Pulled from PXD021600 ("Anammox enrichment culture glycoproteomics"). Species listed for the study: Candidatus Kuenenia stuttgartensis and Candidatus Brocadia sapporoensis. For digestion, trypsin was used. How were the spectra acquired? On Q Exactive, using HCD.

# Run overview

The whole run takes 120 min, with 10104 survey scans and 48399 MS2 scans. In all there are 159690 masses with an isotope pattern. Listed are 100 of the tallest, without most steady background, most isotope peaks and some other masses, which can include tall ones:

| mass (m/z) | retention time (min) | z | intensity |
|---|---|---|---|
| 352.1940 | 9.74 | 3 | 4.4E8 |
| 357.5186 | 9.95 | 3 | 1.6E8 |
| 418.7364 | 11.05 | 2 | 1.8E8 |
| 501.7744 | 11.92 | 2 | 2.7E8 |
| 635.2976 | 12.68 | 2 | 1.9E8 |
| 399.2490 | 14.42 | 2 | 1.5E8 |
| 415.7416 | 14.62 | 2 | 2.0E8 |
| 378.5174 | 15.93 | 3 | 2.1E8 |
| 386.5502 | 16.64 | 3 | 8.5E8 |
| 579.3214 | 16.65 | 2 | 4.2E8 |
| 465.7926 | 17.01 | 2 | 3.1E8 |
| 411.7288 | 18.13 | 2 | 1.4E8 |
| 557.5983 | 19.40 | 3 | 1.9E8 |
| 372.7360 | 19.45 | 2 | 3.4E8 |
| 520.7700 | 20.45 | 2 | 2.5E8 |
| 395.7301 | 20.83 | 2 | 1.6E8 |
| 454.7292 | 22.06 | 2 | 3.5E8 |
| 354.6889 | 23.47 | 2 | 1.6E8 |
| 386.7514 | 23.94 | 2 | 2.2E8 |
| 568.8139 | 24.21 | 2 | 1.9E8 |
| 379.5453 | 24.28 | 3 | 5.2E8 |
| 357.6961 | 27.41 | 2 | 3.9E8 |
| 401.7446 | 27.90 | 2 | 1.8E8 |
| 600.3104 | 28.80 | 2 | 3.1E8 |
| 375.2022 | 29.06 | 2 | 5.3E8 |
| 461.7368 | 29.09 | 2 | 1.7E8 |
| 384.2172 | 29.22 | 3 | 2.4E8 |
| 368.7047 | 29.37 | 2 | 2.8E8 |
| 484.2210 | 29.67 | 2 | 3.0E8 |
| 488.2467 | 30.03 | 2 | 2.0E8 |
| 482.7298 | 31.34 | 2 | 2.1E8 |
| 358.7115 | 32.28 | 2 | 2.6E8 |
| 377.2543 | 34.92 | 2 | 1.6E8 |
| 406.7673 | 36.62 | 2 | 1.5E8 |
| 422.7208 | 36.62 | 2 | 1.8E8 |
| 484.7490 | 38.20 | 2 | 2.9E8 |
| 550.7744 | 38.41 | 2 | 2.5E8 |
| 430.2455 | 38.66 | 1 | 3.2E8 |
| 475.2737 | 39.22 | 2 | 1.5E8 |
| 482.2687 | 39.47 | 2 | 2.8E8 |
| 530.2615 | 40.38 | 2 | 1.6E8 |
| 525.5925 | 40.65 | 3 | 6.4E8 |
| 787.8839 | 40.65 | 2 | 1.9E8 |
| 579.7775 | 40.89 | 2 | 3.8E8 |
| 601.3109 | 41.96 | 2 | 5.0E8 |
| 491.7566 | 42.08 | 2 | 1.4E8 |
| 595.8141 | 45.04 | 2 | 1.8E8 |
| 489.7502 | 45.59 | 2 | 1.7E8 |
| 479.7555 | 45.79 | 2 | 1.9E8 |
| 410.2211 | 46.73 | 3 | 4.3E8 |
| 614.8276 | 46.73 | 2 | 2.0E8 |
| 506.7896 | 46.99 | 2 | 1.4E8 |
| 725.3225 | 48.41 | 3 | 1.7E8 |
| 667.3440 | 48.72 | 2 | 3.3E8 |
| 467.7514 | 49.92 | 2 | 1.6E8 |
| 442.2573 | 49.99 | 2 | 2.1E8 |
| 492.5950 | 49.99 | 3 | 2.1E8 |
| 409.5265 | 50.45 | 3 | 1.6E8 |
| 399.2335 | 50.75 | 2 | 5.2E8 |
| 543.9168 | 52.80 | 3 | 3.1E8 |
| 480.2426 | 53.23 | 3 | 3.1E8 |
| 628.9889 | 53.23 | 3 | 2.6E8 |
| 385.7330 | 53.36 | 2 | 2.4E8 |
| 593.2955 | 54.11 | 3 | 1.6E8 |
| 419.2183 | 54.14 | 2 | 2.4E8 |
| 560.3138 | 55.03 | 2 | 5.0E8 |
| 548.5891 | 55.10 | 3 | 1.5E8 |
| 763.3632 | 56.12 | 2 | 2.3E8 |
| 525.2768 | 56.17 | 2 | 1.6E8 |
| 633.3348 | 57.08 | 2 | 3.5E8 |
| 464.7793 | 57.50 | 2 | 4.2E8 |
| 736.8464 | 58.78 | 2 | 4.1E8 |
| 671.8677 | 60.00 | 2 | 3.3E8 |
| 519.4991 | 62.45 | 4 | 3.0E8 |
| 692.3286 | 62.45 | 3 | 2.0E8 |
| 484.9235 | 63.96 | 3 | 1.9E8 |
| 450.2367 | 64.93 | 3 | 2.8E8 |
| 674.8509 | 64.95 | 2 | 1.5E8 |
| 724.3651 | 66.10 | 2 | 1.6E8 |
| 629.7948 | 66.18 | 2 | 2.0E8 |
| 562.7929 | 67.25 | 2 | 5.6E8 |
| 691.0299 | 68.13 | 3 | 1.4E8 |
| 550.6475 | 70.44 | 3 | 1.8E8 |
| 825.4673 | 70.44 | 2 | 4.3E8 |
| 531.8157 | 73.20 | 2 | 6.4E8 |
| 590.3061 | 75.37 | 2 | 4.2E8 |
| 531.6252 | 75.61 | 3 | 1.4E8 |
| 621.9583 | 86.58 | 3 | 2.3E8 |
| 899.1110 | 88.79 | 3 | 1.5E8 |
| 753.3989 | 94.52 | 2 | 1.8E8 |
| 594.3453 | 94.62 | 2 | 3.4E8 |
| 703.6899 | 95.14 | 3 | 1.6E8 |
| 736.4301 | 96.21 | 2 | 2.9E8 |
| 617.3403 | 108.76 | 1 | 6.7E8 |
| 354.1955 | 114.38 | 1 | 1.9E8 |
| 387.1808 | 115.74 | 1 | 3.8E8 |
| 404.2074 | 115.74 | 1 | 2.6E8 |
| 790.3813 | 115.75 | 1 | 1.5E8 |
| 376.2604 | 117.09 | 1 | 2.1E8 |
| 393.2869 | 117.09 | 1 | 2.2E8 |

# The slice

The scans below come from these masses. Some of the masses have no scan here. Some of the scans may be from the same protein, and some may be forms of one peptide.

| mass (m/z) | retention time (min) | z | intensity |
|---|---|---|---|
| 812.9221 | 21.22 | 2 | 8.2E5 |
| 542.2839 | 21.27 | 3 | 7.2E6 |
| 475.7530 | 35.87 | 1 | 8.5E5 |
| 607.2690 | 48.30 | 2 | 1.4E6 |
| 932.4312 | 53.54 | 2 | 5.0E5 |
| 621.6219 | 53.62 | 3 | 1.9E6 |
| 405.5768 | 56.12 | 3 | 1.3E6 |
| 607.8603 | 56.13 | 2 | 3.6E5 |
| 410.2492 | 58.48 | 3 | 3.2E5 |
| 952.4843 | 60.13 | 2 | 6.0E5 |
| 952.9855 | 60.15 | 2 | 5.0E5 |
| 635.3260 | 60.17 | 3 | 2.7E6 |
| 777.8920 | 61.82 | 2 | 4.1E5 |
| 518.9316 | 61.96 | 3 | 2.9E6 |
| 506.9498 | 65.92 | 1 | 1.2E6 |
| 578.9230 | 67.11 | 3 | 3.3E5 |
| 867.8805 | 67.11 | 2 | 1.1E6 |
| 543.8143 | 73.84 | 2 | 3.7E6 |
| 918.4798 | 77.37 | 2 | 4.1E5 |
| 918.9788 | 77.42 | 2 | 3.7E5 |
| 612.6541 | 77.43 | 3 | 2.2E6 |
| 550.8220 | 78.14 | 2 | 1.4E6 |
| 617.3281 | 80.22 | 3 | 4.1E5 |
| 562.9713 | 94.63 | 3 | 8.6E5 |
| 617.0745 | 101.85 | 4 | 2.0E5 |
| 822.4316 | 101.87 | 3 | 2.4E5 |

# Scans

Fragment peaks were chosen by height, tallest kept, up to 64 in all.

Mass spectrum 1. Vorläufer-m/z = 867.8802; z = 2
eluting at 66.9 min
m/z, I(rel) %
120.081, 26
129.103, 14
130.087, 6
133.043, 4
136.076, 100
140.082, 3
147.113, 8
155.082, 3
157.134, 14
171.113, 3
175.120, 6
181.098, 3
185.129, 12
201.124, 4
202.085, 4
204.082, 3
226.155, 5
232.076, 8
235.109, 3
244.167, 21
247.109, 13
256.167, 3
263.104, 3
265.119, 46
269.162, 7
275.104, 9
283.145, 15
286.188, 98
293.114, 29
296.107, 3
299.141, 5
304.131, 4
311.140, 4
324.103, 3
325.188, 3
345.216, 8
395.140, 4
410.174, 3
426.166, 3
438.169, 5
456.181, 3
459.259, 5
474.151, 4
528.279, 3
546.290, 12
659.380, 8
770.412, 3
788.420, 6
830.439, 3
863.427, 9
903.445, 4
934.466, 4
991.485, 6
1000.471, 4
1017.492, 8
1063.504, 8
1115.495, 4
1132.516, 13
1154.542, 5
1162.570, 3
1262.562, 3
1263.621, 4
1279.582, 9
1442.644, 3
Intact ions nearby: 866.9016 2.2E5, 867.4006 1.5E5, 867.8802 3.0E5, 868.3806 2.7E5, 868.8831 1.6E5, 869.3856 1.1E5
Top hit: EYYFDNDELSNTPK (confident, 99%)
Protein: 3-keto-alpha-glucoside-1,2-lyase/3-keto-2-hydroxy-glucal hydratase domain-containing protein (kuste3741, Q1Q3B7, Kuenenia stuttgartiensis)
Peak annotations: imm(Y) (136.076), a2 (265.119), b2 (293.114), imm(F) (120.081), y2 (244.167), int(YF-CO) (283.145), y1-H2O (129.103), y10 (1132.516), y5 (546.290), y11 (1279.582), b2-H2O (275.104), y1 (147.113), y9 (1017.492), y6 (659.380), y3 (345.216), y7 (788.420), y1-NH3 (130.087), b3-H2O (438.169), y4 (459.259), y2-H2O (226.155), int(LS) (201.124), y9-NH3 (1000.471), y10-NH3 (1115.495), y8 (903.445), int(DNDE) (474.151), int(YF) (311.140), int(SN) (202.085), y12 (1442.644), int(YFD) (426.166), int(FD) (263.104), int(FD-CO) (235.109), y11-NH3 (1262.562), y7-H2O (770.412), y5-H2O (528.279), b3 (456.181)

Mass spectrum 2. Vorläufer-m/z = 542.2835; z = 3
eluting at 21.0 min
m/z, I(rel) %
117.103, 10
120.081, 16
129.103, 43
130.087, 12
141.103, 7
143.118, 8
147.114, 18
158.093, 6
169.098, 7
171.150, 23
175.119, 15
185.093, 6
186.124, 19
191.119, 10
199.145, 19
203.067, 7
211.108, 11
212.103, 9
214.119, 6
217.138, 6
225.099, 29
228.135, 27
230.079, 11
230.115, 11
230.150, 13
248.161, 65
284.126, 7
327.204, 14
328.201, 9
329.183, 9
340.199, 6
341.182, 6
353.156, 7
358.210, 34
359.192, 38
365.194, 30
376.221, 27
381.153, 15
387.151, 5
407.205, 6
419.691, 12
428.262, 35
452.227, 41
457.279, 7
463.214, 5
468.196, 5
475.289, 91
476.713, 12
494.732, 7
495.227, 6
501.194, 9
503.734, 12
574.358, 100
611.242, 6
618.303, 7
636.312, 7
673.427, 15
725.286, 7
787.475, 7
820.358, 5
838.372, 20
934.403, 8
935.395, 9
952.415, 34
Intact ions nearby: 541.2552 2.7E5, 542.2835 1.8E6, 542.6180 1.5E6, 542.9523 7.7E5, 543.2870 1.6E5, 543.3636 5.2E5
Top hit: VQHSPSSDNVVVQTK (confident, 99%)
Protein: 3-keto-alpha-glucoside-1,2-lyase/3-keto-2-hydroxy-glucal hydratase domain-containing protein (kuste3741, Q1Q3B7, Kuenenia stuttgartiensis)
Peak annotations: y5 (574.358), y4 (475.289), y2 (248.161), y1-H2O (129.103), b4 (452.227), y3-NH3 (359.192), b9 (952.415), y3-H2O (358.210), b3 (365.194), int(HS) (225.099), y3 (376.221), b2 (228.135), int(VV-CO) (171.150), b8 (838.372), int(VV) (199.145), int(NV-CO) (186.124), y1 (147.114), y6 (673.427), int(VVQ) (327.204), y2-H2O (230.150), y1-NH3 (130.087), b8++ (419.691), b9++ (476.713), b2-NH3 (211.108), int(QT) (230.115), int(DN) (230.079), int(QT-H2O) (212.103), int(VQT) (329.183), int(PSSDN) (501.194), b9-NH3 (935.395), b9-H2O (934.403), b6 (636.312), y4-H2O (457.279), int(SD) (203.067), y7 (787.475), b6-H2O (618.303), int(QHS) (353.156), int(SP) (185.093), int(NV) (214.119), b9-NH3++ (468.196), int(PSSD) (387.151), b8-H2O (820.358)

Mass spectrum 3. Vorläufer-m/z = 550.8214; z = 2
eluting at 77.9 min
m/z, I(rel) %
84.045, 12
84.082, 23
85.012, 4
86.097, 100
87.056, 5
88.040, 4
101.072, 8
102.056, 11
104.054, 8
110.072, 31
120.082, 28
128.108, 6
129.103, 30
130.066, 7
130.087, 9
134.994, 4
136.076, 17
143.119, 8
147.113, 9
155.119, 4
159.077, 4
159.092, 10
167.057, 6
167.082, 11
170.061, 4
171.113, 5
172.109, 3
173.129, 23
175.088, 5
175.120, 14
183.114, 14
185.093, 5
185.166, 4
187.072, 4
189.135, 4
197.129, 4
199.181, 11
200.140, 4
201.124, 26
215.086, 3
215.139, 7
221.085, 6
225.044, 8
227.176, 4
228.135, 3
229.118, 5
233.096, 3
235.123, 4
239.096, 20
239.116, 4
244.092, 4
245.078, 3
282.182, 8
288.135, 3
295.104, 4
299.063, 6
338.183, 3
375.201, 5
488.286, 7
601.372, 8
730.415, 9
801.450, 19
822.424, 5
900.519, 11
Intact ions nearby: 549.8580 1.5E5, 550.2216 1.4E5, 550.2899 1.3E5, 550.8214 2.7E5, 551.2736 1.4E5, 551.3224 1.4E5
Top hit: VTVAEILGE[Methyl]R (likely, 75%); VTVAEILGER[Methyl] (unlikely, 15%)
Protein: 3-keto-alpha-glucoside-1,2-lyase/3-keto-2-hydroxy-glucal hydratase domain-containing protein (kuste3741, Q1Q3B7, Kuenenia stuttgartiensis)
Peak annotations, taking the likeliest candidate: imm(L/I) (86.097), b2 (201.124), a2 (173.129), y7 (801.450), y1 (175.120), b2-H2O (183.114), imm(E-H2O) (84.045), imm(E) (102.056), y8 (900.519), y6 (730.415), y5 (601.372), b3-H2O (282.182), y4 (488.286), y3 (375.201)

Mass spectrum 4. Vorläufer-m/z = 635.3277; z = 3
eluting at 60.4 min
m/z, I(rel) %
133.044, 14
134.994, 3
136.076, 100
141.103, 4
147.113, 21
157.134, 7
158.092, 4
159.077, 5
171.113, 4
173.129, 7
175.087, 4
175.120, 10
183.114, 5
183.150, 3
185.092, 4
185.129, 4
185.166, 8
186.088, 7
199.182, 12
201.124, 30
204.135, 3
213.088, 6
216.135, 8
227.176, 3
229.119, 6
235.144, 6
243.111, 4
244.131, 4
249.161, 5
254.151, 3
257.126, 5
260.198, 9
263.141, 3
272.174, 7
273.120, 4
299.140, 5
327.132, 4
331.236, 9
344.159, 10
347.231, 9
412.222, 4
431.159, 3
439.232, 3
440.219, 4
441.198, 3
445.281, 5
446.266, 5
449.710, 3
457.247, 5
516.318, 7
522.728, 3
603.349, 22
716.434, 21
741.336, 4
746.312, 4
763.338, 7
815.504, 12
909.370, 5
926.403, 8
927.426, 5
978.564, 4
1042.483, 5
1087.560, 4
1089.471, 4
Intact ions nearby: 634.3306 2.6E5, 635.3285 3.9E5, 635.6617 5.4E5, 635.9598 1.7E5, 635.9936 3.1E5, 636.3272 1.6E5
Top hit: YKDNQNYYVLSANALK (confident, 99%)
Protein: 3-keto-alpha-glucoside-1,2-lyase/3-keto-2-hydroxy-glucal hydratase domain-containing protein (kuste3741, Q1Q3B7, Kuenenia stuttgartiensis)
Peak annotations: imm(Y) (136.076), int(LS) (201.124), y6 (603.349), y1 (147.113), y7 (716.434), y8 (815.504), int(SANA) (344.159), y3 (331.236), y2 (260.198), b7 (926.403), int(KD-CO) (216.135), int(AN) (186.088), b6 (763.338), int(LS-CO) (173.129), y5 (516.318), int(AL-CO) (157.134), int(YV-CO) (235.144), b7-NH3 (909.370), int(LS-H2O) (183.114), int(SA) (159.077), y4 (445.281), int(ANA) (257.126), b6-NH3 (746.312), int(KD) (244.131), b8 (1089.471), y9 (978.564), int(SAN) (273.120), int(NQ) (243.111), int(AN-CO) (158.092), int(AL) (185.129), int(YV) (263.141)

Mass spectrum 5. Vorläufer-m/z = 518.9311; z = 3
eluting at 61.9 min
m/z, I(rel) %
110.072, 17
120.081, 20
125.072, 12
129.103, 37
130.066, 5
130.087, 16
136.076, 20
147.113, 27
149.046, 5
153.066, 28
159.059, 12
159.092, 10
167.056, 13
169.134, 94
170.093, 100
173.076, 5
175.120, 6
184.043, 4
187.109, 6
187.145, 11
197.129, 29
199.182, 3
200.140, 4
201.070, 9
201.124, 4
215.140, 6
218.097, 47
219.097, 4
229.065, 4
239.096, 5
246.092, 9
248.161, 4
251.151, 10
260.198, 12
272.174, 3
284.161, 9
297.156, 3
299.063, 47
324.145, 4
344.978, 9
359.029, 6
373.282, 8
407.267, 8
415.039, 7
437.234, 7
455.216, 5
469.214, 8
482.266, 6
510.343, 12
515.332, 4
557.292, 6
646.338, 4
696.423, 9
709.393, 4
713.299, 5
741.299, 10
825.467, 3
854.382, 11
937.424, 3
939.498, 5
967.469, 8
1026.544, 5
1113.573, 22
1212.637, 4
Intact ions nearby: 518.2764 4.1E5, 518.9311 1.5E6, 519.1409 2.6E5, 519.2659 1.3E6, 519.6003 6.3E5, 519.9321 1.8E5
Top hit: NMPVSSNEWHLLK (confident, 99%)
Protein: 3-keto-alpha-glucoside-1,2-lyase/3-keto-2-hydroxy-glucal hydratase domain-containing protein (kuste3741, Q1Q3B7, Kuenenia stuttgartiensis)
Peak annotations: a2 (218.097), y1-H2O (129.103), y1 (147.113), y9 (1113.573), imm(H) (110.072), y1-NH3 (130.087), y4 (510.343), y2 (260.198), y3++ (187.145), imm(W) (159.092), b2 (246.092), int(PVS) (284.161), y5 (696.423), y3 (373.282), y11+++ (437.234), y9++ (557.292), y8 (1026.544), b7-NH3 (713.299), b2-NH3 (229.065), y10 (1212.637), y6 (825.467)

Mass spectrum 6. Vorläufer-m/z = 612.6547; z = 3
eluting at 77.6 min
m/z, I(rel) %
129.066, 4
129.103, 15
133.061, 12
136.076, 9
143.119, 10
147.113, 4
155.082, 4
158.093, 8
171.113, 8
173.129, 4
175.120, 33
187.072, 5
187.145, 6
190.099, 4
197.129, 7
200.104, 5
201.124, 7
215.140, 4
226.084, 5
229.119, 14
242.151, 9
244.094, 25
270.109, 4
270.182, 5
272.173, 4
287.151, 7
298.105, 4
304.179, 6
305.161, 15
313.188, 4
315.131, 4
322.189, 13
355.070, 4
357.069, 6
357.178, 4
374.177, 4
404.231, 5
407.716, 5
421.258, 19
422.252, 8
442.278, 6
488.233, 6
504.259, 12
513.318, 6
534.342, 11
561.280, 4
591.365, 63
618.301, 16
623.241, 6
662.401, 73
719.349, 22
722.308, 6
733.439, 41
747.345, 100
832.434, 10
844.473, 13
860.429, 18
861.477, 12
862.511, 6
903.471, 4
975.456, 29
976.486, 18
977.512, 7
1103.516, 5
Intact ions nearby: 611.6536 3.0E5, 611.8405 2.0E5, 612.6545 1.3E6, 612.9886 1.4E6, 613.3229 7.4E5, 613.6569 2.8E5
Top hit: FRAEGGEIDQAAGLVFR (confident, 99%)
Protein: 3-keto-alpha-glucoside-1,2-lyase/3-keto-2-hydroxy-glucal hydratase domain-containing protein (kuste3741, Q1Q3B7, Kuenenia stuttgartiensis)
Peak annotations: b7 (747.345), y6 (662.401), y5 (591.365), y7 (733.439), y1 (175.120), b9 (975.456), int(DQ) (244.094), a7 (719.349), y3 (421.258), b8 (860.429), b6 (618.301), y2-NH3 (305.161), int(ID) (229.119), y2 (322.189), y8-NH3 (844.473), b4 (504.259), y4 (534.342), int(GL-CO) (143.119), a8 (832.434), int(AGL) (242.151), int(GL) (171.113), y1-NH3 (158.093), int(ID-CO) (201.124), b2-NH3 (287.151), b9++ (488.233), b2 (304.179), int(QA) (200.104), int(GLV) (270.182), int(EG) (187.072), y3-NH3 (404.231), b10 (1103.516), int(IDQ) (357.178), int(AG) (129.066), int(DQA) (315.131), int(AAGL) (313.188), b5 (561.280), b7++ (374.177)

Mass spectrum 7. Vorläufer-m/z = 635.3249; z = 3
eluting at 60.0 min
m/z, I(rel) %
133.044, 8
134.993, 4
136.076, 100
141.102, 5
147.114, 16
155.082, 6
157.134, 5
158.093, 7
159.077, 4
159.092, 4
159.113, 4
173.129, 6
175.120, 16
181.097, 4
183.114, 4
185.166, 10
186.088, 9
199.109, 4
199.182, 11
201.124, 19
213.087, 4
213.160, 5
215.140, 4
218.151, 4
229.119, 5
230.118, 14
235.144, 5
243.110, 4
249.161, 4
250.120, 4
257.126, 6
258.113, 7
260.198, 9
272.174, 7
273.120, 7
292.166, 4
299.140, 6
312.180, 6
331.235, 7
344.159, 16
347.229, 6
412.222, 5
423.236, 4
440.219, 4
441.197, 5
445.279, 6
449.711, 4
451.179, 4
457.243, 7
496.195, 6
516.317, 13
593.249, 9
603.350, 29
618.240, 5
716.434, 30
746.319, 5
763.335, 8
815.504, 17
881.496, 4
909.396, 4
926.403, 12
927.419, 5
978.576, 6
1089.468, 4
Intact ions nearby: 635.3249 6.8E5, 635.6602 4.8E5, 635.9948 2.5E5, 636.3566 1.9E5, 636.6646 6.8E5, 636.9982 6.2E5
Same precursor as scan 4 and at about the same time. Recurring here: scan 4's y2, y3, y4, y5, y6, y7, y8 and y9.
Top hit: YKDNQNYYVLSANALK (confident, 99%)
Protein: 3-keto-alpha-glucoside-1,2-lyase/3-keto-2-hydroxy-glucal hydratase domain-containing protein (kuste3741, Q1Q3B7, Kuenenia stuttgartiensis)
Peak annotations: imm(Y) (136.076), y7 (716.434), y6 (603.350), int(LS) (201.124), y8 (815.504), y1 (147.114), int(SANA) (344.159), y5 (516.317), b7 (926.403), int(VL-CO) (185.166), y2 (260.198), int(AN) (186.088), b6 (763.335), y3 (331.235), int(SAN) (273.120), int(AN-CO) (158.093), y9 (978.576), int(ANA) (257.126), y4 (445.279), int(LS-CO) (173.129), int(VL) (213.160), b6-NH3 (746.319), b8 (1089.468), int(LS-H2O) (183.114), int(SA) (159.077), int(NQ) (243.110), b2 (292.166)

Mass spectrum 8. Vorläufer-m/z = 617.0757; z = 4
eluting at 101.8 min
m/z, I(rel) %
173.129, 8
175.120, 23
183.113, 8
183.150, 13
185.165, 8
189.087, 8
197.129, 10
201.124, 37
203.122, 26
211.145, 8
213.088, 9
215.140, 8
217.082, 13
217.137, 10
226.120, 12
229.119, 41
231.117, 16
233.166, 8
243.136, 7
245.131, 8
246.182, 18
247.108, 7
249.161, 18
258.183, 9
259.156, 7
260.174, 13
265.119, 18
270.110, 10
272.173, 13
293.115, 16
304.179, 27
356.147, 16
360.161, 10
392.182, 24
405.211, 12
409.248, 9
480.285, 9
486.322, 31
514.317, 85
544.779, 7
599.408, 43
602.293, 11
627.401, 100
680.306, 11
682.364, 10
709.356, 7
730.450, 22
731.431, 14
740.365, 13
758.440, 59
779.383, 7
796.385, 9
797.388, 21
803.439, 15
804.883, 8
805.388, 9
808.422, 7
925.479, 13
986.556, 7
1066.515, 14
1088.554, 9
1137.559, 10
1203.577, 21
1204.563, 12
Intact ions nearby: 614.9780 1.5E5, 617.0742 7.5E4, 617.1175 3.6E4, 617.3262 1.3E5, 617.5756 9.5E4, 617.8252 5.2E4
Top hit: RFPLLMVEYIDYKDAMAYVK (confident, 99%)
Protein: 3-keto-alpha-glucoside-1,2-lyase/3-keto-2-hydroxy-glucal hydratase domain-containing protein (kuste3741, Q1Q3B7, Kuenenia stuttgartiensis)
Peak annotations: b5 (627.401), b4 (514.317), b6 (758.440), a5 (599.408), int(VE) (229.119), int(VE-CO) (201.124), a4 (486.322), b2 (304.179), int(MV-CO) (203.122), int(VEY) (392.182), a6 (730.450), y7 (797.388), y10 (1203.577), int(EY-CO) (265.119), y2 (246.182), int(EY) (293.115), int(MV) (231.117), y8 (925.479), y12++ (740.365), int(PL-CO) (183.150), y10++ (602.293), y6 (682.364), int(MVE) (360.161), int(FP-CO) (217.137), y3 (409.248), y13++ isotope (805.388), y9 (1088.554), y13-NH3++ (796.385), y4 (480.285), int(PL) (211.145), y13++ (804.883), int(FP) (245.131), y9++ (544.779), y7-H2O (779.383), b8 (986.556)

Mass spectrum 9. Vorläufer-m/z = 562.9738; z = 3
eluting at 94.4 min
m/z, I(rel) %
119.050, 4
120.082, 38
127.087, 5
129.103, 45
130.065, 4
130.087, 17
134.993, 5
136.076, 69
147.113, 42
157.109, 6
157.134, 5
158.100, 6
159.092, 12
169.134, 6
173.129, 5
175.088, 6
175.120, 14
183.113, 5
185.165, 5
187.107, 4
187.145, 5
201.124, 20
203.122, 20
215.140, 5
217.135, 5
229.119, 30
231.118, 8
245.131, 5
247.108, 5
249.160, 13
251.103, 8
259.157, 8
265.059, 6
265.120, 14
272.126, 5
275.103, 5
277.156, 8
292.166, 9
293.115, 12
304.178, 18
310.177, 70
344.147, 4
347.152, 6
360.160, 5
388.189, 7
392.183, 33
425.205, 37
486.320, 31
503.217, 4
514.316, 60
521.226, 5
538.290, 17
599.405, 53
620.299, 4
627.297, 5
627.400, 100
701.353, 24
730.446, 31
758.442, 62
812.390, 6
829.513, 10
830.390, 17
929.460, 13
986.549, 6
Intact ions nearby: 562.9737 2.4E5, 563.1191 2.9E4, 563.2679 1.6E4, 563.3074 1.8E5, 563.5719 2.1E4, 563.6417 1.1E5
Compared with scan 8, this peptide measures about 778.37 Da lighter. The peaks in common include that scan's b2, b4, b5, b6 and b8. Shifted by that mass: scan 8's y9 to 310.177 (y2 here), y10 to 425.205 (y3 here).
Top hit: RFPLLMVEYIDYK (confident, 99%)
Protein: 3-keto-alpha-glucoside-1,2-lyase/3-keto-2-hydroxy-glucal hydratase domain-containing protein (kuste3741, Q1Q3B7, Kuenenia stuttgartiensis)
Peak annotations: b5 (627.400), y2 (310.177), imm(Y) (136.076), b6 (758.442), b4 (514.316), a5 (599.405), y1-H2O (129.103), y1 (147.113), imm(F) (120.082), y3 (425.205), int(VEY) (392.183), a6 (730.446), a4 (486.320), int(VE) (229.119), y5 (701.353), int(MV-CO) (203.122), int(VE-CO) (201.124), b2 (304.178), y6 (830.390), y1-NH3 (130.087), y4 (538.290), int(EY-CO) (265.120), int(YI-CO) (249.160), y7 (929.460), int(EY) (293.115), y2-H2O (292.166), int(YI) (277.156), int(MV) (231.118), b8 (986.549), y6-H2O (812.390), int(MVE) (360.160), int(EYID) (521.226), int(FP-CO) (217.135), int(FP) (245.131), int(EY-H2O) (275.103)

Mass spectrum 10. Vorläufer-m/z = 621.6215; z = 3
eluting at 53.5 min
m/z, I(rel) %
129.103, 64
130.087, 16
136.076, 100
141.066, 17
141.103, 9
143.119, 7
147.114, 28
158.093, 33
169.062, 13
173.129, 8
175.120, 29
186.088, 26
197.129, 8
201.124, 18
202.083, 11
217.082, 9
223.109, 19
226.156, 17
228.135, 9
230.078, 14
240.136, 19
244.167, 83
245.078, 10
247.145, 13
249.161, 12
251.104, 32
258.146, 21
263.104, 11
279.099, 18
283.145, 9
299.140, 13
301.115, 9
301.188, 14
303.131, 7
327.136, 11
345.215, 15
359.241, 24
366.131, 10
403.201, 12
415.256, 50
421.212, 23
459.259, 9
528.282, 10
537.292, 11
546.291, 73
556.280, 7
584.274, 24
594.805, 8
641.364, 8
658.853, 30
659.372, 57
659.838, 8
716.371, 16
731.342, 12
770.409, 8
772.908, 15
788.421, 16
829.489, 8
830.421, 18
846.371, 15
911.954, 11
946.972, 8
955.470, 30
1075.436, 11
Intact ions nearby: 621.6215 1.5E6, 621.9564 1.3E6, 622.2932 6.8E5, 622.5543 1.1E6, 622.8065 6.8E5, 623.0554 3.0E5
Against scan 1, this peptide measures about 128.10 Da heavier. Recurring here: scan 1's y1, y2, y3, y4, y5, y6 and y7. Moved by the same mass: that scan's b2 to 421.212 (b3 here), b3 to 584.274 (b4 here).
Top hit: KEYYFDNDELSNTPK (confident, 99%)
Protein: 3-keto-alpha-glucoside-1,2-lyase/3-keto-2-hydroxy-glucal hydratase domain-containing protein (kuste3741, Q1Q3B7, Kuenenia stuttgartiensis)
Peak annotations: imm(Y) (136.076), y2 (244.167), y5 (546.291), y1-H2O (129.103), y6 (659.372), y1 (147.114), b4 (584.274), b3 (421.212), b2 (258.146), b2-H2O (240.136), int(LS) (201.124), y2-H2O (226.156), y7 (788.421), y1-NH3 (130.087), y3 (345.215), b6 (846.371), int(DN) (230.078), int(YY-CO) (299.140), b5 (731.342), b3-H2O (403.201), int(SN) (202.083), int(FD) (263.104), int(YY) (327.136), b8 (1075.436), int(DE) (245.078), y5-H2O (528.282), y4 (459.259), int(DE-CO) (217.082), y6-H2O (641.364), int(LS-CO) (173.129), y7-H2O (770.409), a4 (556.280), int(SNT) (303.131)

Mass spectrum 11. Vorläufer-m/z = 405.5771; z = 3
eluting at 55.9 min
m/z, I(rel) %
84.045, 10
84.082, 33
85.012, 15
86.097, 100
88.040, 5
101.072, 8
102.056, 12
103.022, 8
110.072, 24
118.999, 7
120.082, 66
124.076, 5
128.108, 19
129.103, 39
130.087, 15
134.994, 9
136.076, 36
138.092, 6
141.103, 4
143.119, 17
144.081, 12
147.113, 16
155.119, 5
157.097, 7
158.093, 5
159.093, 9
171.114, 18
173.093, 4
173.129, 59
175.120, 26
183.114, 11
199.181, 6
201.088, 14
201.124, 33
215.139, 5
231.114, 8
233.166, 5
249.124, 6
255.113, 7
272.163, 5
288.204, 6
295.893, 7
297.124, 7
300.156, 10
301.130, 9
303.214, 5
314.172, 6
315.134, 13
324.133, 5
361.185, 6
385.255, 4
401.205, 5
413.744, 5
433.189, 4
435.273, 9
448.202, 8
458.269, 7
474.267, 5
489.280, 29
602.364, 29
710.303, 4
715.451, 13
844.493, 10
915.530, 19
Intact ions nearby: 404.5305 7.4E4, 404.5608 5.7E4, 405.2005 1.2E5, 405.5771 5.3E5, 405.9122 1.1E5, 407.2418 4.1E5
Top hit: VTVAEILGERK (confident, 99%)
Protein: 3-keto-alpha-glucoside-1,2-lyase/3-keto-2-hydroxy-glucal hydratase domain-containing protein (kuste3741, Q1Q3B7, Kuenenia stuttgartiensis)
Peak annotations: imm(L/I) (86.097), a2 (173.129), y1-H2O (129.103), imm(K-NH3) (84.082), b2 (201.124), y5 (602.364), y4 (489.280), y8 (915.530), y1 (147.113), y1-NH3 (130.087), y6 (715.451), imm(E) (102.056), b2-H2O (183.114), imm(E-H2O) (84.045), y7 (844.493), int(VAE) (300.156), y8++ (458.269), int(AEI) (314.172), int(TVA) (272.163), y2 (303.214), int(TVAE) (401.205), y7-H2O++ (413.744)

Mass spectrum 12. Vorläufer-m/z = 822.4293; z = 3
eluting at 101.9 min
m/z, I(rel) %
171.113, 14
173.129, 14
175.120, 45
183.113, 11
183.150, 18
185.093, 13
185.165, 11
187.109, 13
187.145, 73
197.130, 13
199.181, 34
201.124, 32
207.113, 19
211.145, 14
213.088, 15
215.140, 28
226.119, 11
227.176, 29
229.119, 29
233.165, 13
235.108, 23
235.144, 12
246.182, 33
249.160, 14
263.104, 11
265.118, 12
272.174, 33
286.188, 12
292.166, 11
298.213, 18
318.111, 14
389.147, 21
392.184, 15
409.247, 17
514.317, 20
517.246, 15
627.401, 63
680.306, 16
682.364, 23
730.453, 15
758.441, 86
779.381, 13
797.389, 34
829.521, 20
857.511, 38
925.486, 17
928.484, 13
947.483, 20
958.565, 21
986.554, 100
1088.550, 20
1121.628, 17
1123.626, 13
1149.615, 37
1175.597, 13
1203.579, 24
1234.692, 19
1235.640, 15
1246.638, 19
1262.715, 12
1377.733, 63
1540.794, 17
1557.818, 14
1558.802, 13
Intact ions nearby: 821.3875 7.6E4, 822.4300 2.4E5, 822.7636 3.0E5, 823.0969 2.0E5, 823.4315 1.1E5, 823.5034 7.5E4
Same neutral mass as scan 8, at another charge and at about the same time. Shared peaks include that scan's b8, y2, y3, y6, y7, y8, y9 and y10.
Top hit: RFPLLMVEYIDYKDAMAYVK (confident, 99%)
Protein: 3-keto-alpha-glucoside-1,2-lyase/3-keto-2-hydroxy-glucal hydratase domain-containing protein (kuste3741, Q1Q3B7, Kuenenia stuttgartiensis)
Peak annotations: b8 (986.554), b6 (758.441), b5 (627.401), b11 (1377.733), b7 (857.511), b9 (1149.615), y7 (797.389), int(LL-CO) (199.181), y2 (246.182), int(VE-CO) (201.124), int(VE) (229.119), int(LL) (227.176), y10 (1203.579), y6 (682.364), int(AY) (235.108), a8 (958.565), a7 (829.521), b4 (514.317), y9 (1088.550), int(AY-CO) (207.113), int(PL-CO) (183.150), b12 (1540.794), a9 (1121.628), y3 (409.247), y8 (925.486), int(VEY) (392.184), int(DAM) (318.111), int(PL) (211.145), y7-H2O (779.381), int(YK) (292.166)

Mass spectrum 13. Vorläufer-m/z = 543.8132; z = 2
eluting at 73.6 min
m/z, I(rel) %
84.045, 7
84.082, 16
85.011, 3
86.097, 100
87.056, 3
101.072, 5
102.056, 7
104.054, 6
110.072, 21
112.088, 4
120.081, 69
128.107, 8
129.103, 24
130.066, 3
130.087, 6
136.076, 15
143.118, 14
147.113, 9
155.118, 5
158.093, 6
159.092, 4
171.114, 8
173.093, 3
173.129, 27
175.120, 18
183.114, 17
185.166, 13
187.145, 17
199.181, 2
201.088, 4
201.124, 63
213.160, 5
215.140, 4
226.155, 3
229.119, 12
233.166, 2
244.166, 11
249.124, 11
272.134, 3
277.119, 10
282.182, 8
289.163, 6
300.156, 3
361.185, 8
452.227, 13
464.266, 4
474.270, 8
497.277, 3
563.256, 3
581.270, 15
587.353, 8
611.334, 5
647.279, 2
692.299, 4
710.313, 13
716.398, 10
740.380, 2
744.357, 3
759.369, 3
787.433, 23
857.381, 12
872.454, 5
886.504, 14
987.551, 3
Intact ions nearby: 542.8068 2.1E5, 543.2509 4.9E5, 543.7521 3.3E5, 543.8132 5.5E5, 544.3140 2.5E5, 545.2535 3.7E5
Compared with scan 11, the neutral mass is about 128.10 Da lighter. Recurring here: scan 11's b2. Shifted by that mass: that scan's y2 to 175.120 (y1 here), y4 to 361.185 (y3 here), y5 to 474.270 (y4 here), y6 to 587.353 (y5 here), y7 to 716.398 (y6 here).
Top hit: VTVAEILGER (confident, 99%)
Protein: 3-keto-alpha-glucoside-1,2-lyase/3-keto-2-hydroxy-glucal hydratase domain-containing protein (kuste3741, Q1Q3B7, Kuenenia stuttgartiensis)
Peak annotations: imm(L/I) (86.097), b2 (201.124), a2 (173.129), y7 (787.433), y1 (175.120), b2-H2O (183.114), int(VA-CO) (143.118), y8 (886.504), y6 (716.398), int(VA) (171.114), y5 (587.353), b3-H2O (282.182), y4 (474.270), y3 (361.185), imm(E-H2O) (84.045), imm(E) (102.056), y1-NH3 (158.093), int(AE) (201.088), imm(R-NH3) (112.088), y9 (987.551), int(VAE) (300.156), int(AE-CO) (173.093)

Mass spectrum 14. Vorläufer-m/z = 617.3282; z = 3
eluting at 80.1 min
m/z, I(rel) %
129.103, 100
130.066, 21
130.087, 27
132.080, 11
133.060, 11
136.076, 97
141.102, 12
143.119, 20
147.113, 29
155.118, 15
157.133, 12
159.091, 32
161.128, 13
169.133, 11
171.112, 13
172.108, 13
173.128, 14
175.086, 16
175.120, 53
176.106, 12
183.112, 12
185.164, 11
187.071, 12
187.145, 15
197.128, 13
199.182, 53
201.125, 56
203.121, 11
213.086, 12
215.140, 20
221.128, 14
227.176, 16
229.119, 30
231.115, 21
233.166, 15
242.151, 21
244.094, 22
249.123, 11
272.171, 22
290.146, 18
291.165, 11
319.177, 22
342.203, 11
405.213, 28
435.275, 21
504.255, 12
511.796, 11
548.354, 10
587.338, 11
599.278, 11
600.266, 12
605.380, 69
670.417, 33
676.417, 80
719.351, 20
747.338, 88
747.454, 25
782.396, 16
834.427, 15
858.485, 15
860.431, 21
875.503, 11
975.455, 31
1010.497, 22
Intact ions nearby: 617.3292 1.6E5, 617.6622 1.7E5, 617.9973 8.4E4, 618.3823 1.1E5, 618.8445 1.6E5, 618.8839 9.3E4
Against scan 6, this peptide measures about 14.02 Da heavier. Recurring here: scan 6's b4, b7, b8 and b9. Moved by the same mass: that scan's y3 to 435.275, y4 to 548.354, y5 to 605.380, y6 to 676.417, y7 to 747.454.
Top hit: FRAEGGEIDQAAGLVFR[Methyl] (possible, 60%); something unlisted (possible, 40%)
Protein: 3-keto-alpha-glucoside-1,2-lyase/3-keto-2-hydroxy-glucal hydratase domain-containing protein (kuste3741, Q1Q3B7, Kuenenia stuttgartiensis), if the peptide is right
Peak annotations: b7 (747.338), y6 (676.417), y5 (605.380), b9 (975.455), y7 (747.454), int(EGG) (244.094), y2-NH3 (319.177), b8 (860.431), y3 (435.275), int(AGL) (242.151), a7 (719.351), y8-NH3 (858.485), y1-NH3 (172.108), b4 (504.255), y8 (875.503), y4 (548.354)

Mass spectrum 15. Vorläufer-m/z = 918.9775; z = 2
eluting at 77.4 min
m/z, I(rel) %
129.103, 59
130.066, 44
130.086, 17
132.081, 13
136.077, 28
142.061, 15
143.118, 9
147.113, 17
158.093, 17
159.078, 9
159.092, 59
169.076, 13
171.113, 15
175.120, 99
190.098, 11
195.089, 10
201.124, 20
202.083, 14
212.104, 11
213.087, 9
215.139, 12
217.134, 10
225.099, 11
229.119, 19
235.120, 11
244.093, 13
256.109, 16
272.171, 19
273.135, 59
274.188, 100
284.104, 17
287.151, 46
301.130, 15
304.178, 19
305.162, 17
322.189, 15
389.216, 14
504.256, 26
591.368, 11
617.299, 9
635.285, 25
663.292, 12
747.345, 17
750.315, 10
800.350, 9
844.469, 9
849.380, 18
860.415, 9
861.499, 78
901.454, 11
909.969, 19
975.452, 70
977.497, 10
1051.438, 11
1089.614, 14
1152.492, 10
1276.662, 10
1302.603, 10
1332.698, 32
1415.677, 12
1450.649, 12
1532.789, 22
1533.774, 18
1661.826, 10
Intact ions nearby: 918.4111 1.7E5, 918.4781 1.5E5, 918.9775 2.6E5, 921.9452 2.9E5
Top hit: FRAEGGEIDQAAGLVFR at M+1 (confident, 99%)
Protein: 3-keto-alpha-glucoside-1,2-lyase/3-keto-2-hydroxy-glucal hydratase domain-containing protein (kuste3741, Q1Q3B7, Kuenenia stuttgartiensis)
Peak annotations: y1 (175.120), y8 (861.499), b9 (975.452), b2-NH3 (287.151), y13 (1332.698), b4 (504.256), y15 (1532.789), prec-NH3++ (909.969), b2 (304.178), y2-NH3 (305.162), y1-NH3 (158.093), b7 (747.345), y2 (322.189), y10 (1089.614), int(EGG) (244.093), b14 (1415.677), y5 (591.368), b13 (1302.603), b16 (1661.826), y8-NH3 (844.469), b8 (860.415)

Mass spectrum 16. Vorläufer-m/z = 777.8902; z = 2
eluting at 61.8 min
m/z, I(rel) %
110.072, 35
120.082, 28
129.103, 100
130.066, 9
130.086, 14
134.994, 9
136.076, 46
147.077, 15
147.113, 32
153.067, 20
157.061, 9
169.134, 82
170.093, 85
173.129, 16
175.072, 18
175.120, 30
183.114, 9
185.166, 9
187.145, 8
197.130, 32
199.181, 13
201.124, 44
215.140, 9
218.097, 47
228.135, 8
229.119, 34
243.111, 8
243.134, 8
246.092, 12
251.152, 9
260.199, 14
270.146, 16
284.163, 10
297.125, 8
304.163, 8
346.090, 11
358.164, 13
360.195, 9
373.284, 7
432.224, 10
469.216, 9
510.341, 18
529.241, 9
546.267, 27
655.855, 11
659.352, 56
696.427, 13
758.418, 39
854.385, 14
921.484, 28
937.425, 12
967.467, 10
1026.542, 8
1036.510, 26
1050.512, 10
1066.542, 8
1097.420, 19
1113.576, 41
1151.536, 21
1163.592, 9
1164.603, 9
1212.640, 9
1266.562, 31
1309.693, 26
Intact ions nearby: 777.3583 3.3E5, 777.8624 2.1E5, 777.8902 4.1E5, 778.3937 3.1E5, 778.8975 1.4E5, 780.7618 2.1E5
The same neutral mass as scan 5, in a different charge state and at about the same time. The peaks in common include scan 5's y1, y2, y3, y4, y5, y8, y9 and y10.
Top hit: NMPVSSNEWHLLK (probable, 90%)
Protein: 3-keto-alpha-glucoside-1,2-lyase/3-keto-2-hydroxy-glucal hydratase domain-containing protein (kuste3741, Q1Q3B7, Kuenenia stuttgartiensis)
Peak annotations: y1-H2O (129.103), a2 (218.097), y9 (1113.576), imm(H) (110.072), y1 (147.113), y11 (1309.693), y4 (510.341), y2 (260.199), y1-NH3 (130.086), y5 (696.427), b2 (246.092), int(PVS) (284.163), b5 (529.241), y10 (1212.640), y8 (1026.542), y3 (373.284)

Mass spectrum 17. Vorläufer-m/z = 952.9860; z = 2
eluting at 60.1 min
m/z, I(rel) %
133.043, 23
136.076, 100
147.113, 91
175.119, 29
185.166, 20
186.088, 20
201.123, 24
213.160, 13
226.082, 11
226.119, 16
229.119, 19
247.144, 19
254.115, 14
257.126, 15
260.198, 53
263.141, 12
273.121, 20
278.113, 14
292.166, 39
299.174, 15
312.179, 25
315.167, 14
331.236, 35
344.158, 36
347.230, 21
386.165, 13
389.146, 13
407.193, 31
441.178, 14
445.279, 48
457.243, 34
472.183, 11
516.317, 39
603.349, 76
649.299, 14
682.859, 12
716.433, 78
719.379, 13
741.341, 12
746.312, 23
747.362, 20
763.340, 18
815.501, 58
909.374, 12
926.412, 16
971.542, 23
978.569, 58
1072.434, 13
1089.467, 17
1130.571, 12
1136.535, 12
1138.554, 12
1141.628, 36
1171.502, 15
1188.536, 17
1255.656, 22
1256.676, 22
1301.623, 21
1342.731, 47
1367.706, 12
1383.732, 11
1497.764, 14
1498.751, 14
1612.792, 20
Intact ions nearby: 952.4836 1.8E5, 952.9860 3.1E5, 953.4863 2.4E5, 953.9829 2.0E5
Top hit: YKDNQNYYVLSANALK at M+1 (confident, 99%)
Protein: 3-keto-alpha-glucoside-1,2-lyase/3-keto-2-hydroxy-glucal hydratase domain-containing protein (kuste3741, Q1Q3B7, Kuenenia stuttgartiensis)
Peak annotations: imm(Y) (136.076), y1 (147.113), y7 (716.433), y6 (603.349), y8 (815.501), y9 (978.569), y2 (260.198), y4 (445.279), b2 (292.166), y5 (516.317), y10 (1141.628), int(SANA) (344.158), y3 (331.236), b3 (407.193), int(LS) (201.123), b6-NH3 (746.312), b10 (1301.623), int(VL-CO) (185.166), y14 (1612.792), int(AN) (186.088), int(SAN) (273.121), b6 (763.340), b9 (1188.536), b8 (1089.467), b7 (926.412), int(ANA) (257.126), int(NAL) (299.174), b9-NH3 (1171.502), b5 (649.299), int(NYY) (441.178), int(NY) (278.113), y13 (1497.764), int(VL) (213.160), b8-NH3 (1072.434), int(YV) (263.141), b7-NH3 (909.374), int(DNQN) (472.183), y12 (1383.732)

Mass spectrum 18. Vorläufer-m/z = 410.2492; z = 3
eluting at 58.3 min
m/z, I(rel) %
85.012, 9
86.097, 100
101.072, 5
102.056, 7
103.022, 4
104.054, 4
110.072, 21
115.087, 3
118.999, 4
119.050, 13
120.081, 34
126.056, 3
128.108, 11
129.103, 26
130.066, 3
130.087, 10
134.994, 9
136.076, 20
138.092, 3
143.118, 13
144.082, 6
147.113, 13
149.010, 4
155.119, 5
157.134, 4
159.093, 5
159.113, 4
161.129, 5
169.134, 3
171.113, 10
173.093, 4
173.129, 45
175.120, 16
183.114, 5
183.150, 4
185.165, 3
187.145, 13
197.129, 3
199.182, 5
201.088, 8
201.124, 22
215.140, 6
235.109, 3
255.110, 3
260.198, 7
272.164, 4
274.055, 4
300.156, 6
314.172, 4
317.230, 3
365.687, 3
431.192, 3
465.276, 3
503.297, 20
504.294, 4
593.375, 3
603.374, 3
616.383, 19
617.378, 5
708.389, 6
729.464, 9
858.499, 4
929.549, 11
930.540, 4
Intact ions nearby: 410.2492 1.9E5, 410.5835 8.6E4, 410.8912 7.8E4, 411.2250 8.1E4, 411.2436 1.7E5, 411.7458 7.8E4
Against scan 11, the neutral mass is about 14.02 Da heavier. The peaks in common include scan 11's b2 and y1. Shifted by that mass: scan 11's y2 to 317.230, y4 to 503.297, y5 to 616.383, y6 to 729.464, y7 to 858.499.
Top hit: VTVAEILGER[Methyl]K (probable, 85%); something unlisted (unlikely, 15%)
Protein: 3-keto-alpha-glucoside-1,2-lyase/3-keto-2-hydroxy-glucal hydratase domain-containing protein (kuste3741, Q1Q3B7, Kuenenia stuttgartiensis)
Peak annotations: imm(L/I) (86.097), a2 (173.129), y1-H2O (129.103), b2 (201.124), y4 (503.297), y5 (616.383), y1 (147.113), int(VA-CO) (143.118), y8 (929.549), int(VA) (171.113), y1-NH3 (130.087), y6 (729.464), int(AE) (201.088), imm(E) (102.056), int(VAE) (300.156), b2-H2O (183.114), int(TVA) (272.164), int(AE-CO) (173.093), y7 (858.499), int(AEI) (314.172), y2 (317.230), y8++ (465.276)

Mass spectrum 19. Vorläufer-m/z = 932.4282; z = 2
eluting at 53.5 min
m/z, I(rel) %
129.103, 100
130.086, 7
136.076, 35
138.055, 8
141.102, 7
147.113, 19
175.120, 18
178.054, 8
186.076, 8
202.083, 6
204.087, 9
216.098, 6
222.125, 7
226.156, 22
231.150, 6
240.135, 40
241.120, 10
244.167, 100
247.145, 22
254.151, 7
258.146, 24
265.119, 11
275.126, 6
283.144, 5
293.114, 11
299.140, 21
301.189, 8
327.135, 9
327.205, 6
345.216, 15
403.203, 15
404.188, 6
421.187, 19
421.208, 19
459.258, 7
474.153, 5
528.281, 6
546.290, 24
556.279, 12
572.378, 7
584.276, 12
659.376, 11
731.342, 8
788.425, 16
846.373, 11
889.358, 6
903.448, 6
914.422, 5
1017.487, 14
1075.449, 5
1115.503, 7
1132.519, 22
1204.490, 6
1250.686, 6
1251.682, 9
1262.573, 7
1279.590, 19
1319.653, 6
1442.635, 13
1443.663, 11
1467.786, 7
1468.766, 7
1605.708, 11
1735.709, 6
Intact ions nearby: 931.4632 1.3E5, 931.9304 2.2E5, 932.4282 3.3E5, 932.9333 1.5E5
Top hit: KEYYFDNDELSNTPK at M+1 (confident, 99%)
Protein: 3-keto-alpha-glucoside-1,2-lyase/3-keto-2-hydroxy-glucal hydratase domain-containing protein (kuste3741, Q1Q3B7, Kuenenia stuttgartiensis)
Peak annotations: y2 (244.167), y1-H2O (129.103), b2-H2O (240.135), imm(Y) (136.076), b2 (258.146), y5 (546.290), y10 (1132.519), y2-H2O (226.156), int(YY-CO) (299.140), b3 (421.208), y1 (147.113), y11 (1279.590), y7 (788.425), y3 (345.216), b3-H2O (403.203), y9 (1017.487), y12 (1442.635), b4 (584.276), a4 (556.279), int(EY) (293.114), int(EY-CO) (265.119), b6 (846.373), y6 (659.376), y13 (1605.708), b2-NH3 (241.120), int(YY) (327.135), b5 (731.342), y10-NH3 (1115.503), y4 (459.258), y11-NH3 (1262.573), y1-NH3 (130.086), int(NT) (216.098), int(SN) (202.083), b3-NH3 (404.188), b9 (1204.490), y3-H2O (327.205), y8 (903.448), y5-H2O (528.281), b8 (1075.449)

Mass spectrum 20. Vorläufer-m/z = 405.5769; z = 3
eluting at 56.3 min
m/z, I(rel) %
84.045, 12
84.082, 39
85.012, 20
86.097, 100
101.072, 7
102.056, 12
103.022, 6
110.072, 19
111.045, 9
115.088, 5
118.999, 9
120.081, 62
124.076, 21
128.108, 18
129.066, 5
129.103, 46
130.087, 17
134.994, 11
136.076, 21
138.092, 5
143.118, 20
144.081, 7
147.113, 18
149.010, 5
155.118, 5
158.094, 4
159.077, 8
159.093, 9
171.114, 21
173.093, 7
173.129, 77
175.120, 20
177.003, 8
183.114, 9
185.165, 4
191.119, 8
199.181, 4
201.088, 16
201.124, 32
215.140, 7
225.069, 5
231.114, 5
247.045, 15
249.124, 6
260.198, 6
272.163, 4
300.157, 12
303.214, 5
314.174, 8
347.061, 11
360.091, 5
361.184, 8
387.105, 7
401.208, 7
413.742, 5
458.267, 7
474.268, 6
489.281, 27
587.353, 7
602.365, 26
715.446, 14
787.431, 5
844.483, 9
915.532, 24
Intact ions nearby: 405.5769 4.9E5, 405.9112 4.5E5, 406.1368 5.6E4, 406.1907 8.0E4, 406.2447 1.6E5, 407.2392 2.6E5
Same precursor as scan 11 and at about the same time. Recurring here: that scan's y1, y2, y4, y5, y6, y7, y8 and y8++.
Top hit: VTVAEILGERK (confident, 99%)
Protein: 3-keto-alpha-glucoside-1,2-lyase/3-keto-2-hydroxy-glucal hydratase domain-containing protein (kuste3741, Q1Q3B7, Kuenenia stuttgartiensis)
Peak annotations: imm(L/I) (86.097), a2 (173.129), y1-H2O (129.103), imm(K-NH3) (84.082), b2 (201.124), y4 (489.281), y5 (602.365), y8 (915.532), y1 (147.113), y1-NH3 (130.087), y6 (715.446), int(VAE) (300.157), imm(E-H2O) (84.045), imm(E) (102.056), b2-H2O (183.114), y7 (844.483), int(AEI) (314.174), y8++ (458.267), y2 (303.214), y7-H2O++ (413.742), int(TVA) (272.163)

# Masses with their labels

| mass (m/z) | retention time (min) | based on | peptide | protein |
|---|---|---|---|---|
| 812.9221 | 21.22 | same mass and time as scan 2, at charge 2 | VQHSPSSDNVVVQTK | 3-keto-alpha-glucoside-1,2-lyase/3-keto-2-hydroxy-glucal hydratase domain-containing protein (Q1Q3B7) |
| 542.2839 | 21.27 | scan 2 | VQHSPSSDNVVVQTK | 3-keto-alpha-glucoside-1,2-lyase/3-keto-2-hydroxy-glucal hydratase domain-containing protein (Q1Q3B7) |
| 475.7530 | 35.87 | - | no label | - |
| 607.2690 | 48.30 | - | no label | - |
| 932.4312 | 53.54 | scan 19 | KEYYFDNDELSNTPK at M+1 | 3-keto-alpha-glucoside-1,2-lyase/3-keto-2-hydroxy-glucal hydratase domain-containing protein (Q1Q3B7) |
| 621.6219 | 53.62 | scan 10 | KEYYFDNDELSNTPK | 3-keto-alpha-glucoside-1,2-lyase/3-keto-2-hydroxy-glucal hydratase domain-containing protein (Q1Q3B7) |
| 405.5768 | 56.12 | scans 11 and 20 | VTVAEILGERK | 3-keto-alpha-glucoside-1,2-lyase/3-keto-2-hydroxy-glucal hydratase domain-containing protein (Q1Q3B7) |
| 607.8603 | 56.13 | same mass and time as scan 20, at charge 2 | VTVAEILGERK | 3-keto-alpha-glucoside-1,2-lyase/3-keto-2-hydroxy-glucal hydratase domain-containing protein (Q1Q3B7) |
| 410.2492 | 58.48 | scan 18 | VTVAEILGER[Methyl]K | 3-keto-alpha-glucoside-1,2-lyase/3-keto-2-hydroxy-glucal hydratase domain-containing protein (Q1Q3B7) |
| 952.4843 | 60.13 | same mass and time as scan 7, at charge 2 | YKDNQNYYVLSANALK | 3-keto-alpha-glucoside-1,2-lyase/3-keto-2-hydroxy-glucal hydratase domain-containing protein (Q1Q3B7) |
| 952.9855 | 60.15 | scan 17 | YKDNQNYYVLSANALK at M+1 | 3-keto-alpha-glucoside-1,2-lyase/3-keto-2-hydroxy-glucal hydratase domain-containing protein (Q1Q3B7) |
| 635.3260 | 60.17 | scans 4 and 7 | YKDNQNYYVLSANALK | 3-keto-alpha-glucoside-1,2-lyase/3-keto-2-hydroxy-glucal hydratase domain-containing protein (Q1Q3B7) |
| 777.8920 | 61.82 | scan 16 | NMPVSSNEWHLLK | 3-keto-alpha-glucoside-1,2-lyase/3-keto-2-hydroxy-glucal hydratase domain-containing protein (Q1Q3B7) |
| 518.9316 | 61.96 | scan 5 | NMPVSSNEWHLLK | 3-keto-alpha-glucoside-1,2-lyase/3-keto-2-hydroxy-glucal hydratase domain-containing protein (Q1Q3B7) |
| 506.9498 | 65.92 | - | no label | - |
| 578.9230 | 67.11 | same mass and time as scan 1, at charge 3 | EYYFDNDELSNTPK | 3-keto-alpha-glucoside-1,2-lyase/3-keto-2-hydroxy-glucal hydratase domain-containing protein (Q1Q3B7) |
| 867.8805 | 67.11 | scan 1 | EYYFDNDELSNTPK | 3-keto-alpha-glucoside-1,2-lyase/3-keto-2-hydroxy-glucal hydratase domain-containing protein (Q1Q3B7) |
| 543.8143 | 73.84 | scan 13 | VTVAEILGER | 3-keto-alpha-glucoside-1,2-lyase/3-keto-2-hydroxy-glucal hydratase domain-containing protein (Q1Q3B7) |
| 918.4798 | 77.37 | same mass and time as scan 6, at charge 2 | FRAEGGEIDQAAGLVFR | 3-keto-alpha-glucoside-1,2-lyase/3-keto-2-hydroxy-glucal hydratase domain-containing protein (Q1Q3B7) |
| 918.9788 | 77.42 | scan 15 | FRAEGGEIDQAAGLVFR at M+1 | 3-keto-alpha-glucoside-1,2-lyase/3-keto-2-hydroxy-glucal hydratase domain-containing protein (Q1Q3B7) |
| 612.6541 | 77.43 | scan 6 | FRAEGGEIDQAAGLVFR | 3-keto-alpha-glucoside-1,2-lyase/3-keto-2-hydroxy-glucal hydratase domain-containing protein (Q1Q3B7) |
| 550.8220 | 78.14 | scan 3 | VTVAEILGE[Methyl]R (site uncertain) | 3-keto-alpha-glucoside-1,2-lyase/3-keto-2-hydroxy-glucal hydratase domain-containing protein (Q1Q3B7) |
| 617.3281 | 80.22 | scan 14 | FRAEGGEIDQAAGLVFR[Methyl] (uncertain) | 3-keto-alpha-glucoside-1,2-lyase/3-keto-2-hydroxy-glucal hydratase domain-containing protein (Q1Q3B7), if the peptide is right |
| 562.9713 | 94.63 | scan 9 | RFPLLMVEYIDYK | 3-keto-alpha-glucoside-1,2-lyase/3-keto-2-hydroxy-glucal hydratase domain-containing protein (Q1Q3B7) |
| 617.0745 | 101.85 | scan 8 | RFPLLMVEYIDYKDAMAYVK | 3-keto-alpha-glucoside-1,2-lyase/3-keto-2-hydroxy-glucal hydratase domain-containing protein (Q1Q3B7) |
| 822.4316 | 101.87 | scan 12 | RFPLLMVEYIDYKDAMAYVK | 3-keto-alpha-glucoside-1,2-lyase/3-keto-2-hydroxy-glucal hydratase domain-containing protein (Q1Q3B7) |

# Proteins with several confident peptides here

- Scans 1, 2, 3, 4, 5, 6, 7, 8, 9, 10, 11, 12, 13, 15, 16, 17, 18, 19 and 20: 10 peptides of 3-keto-alpha-glucoside-1,2-lyase/3-keto-2-hydroxy-glucal hydratase domain-containing protein (kuste3741, Q1Q3B7, Kuenenia stuttgartiensis). These scans cover residues 32-56, 76-90, 97-149 and 169-181 of its 232 residues. Scan 14 may belong here too.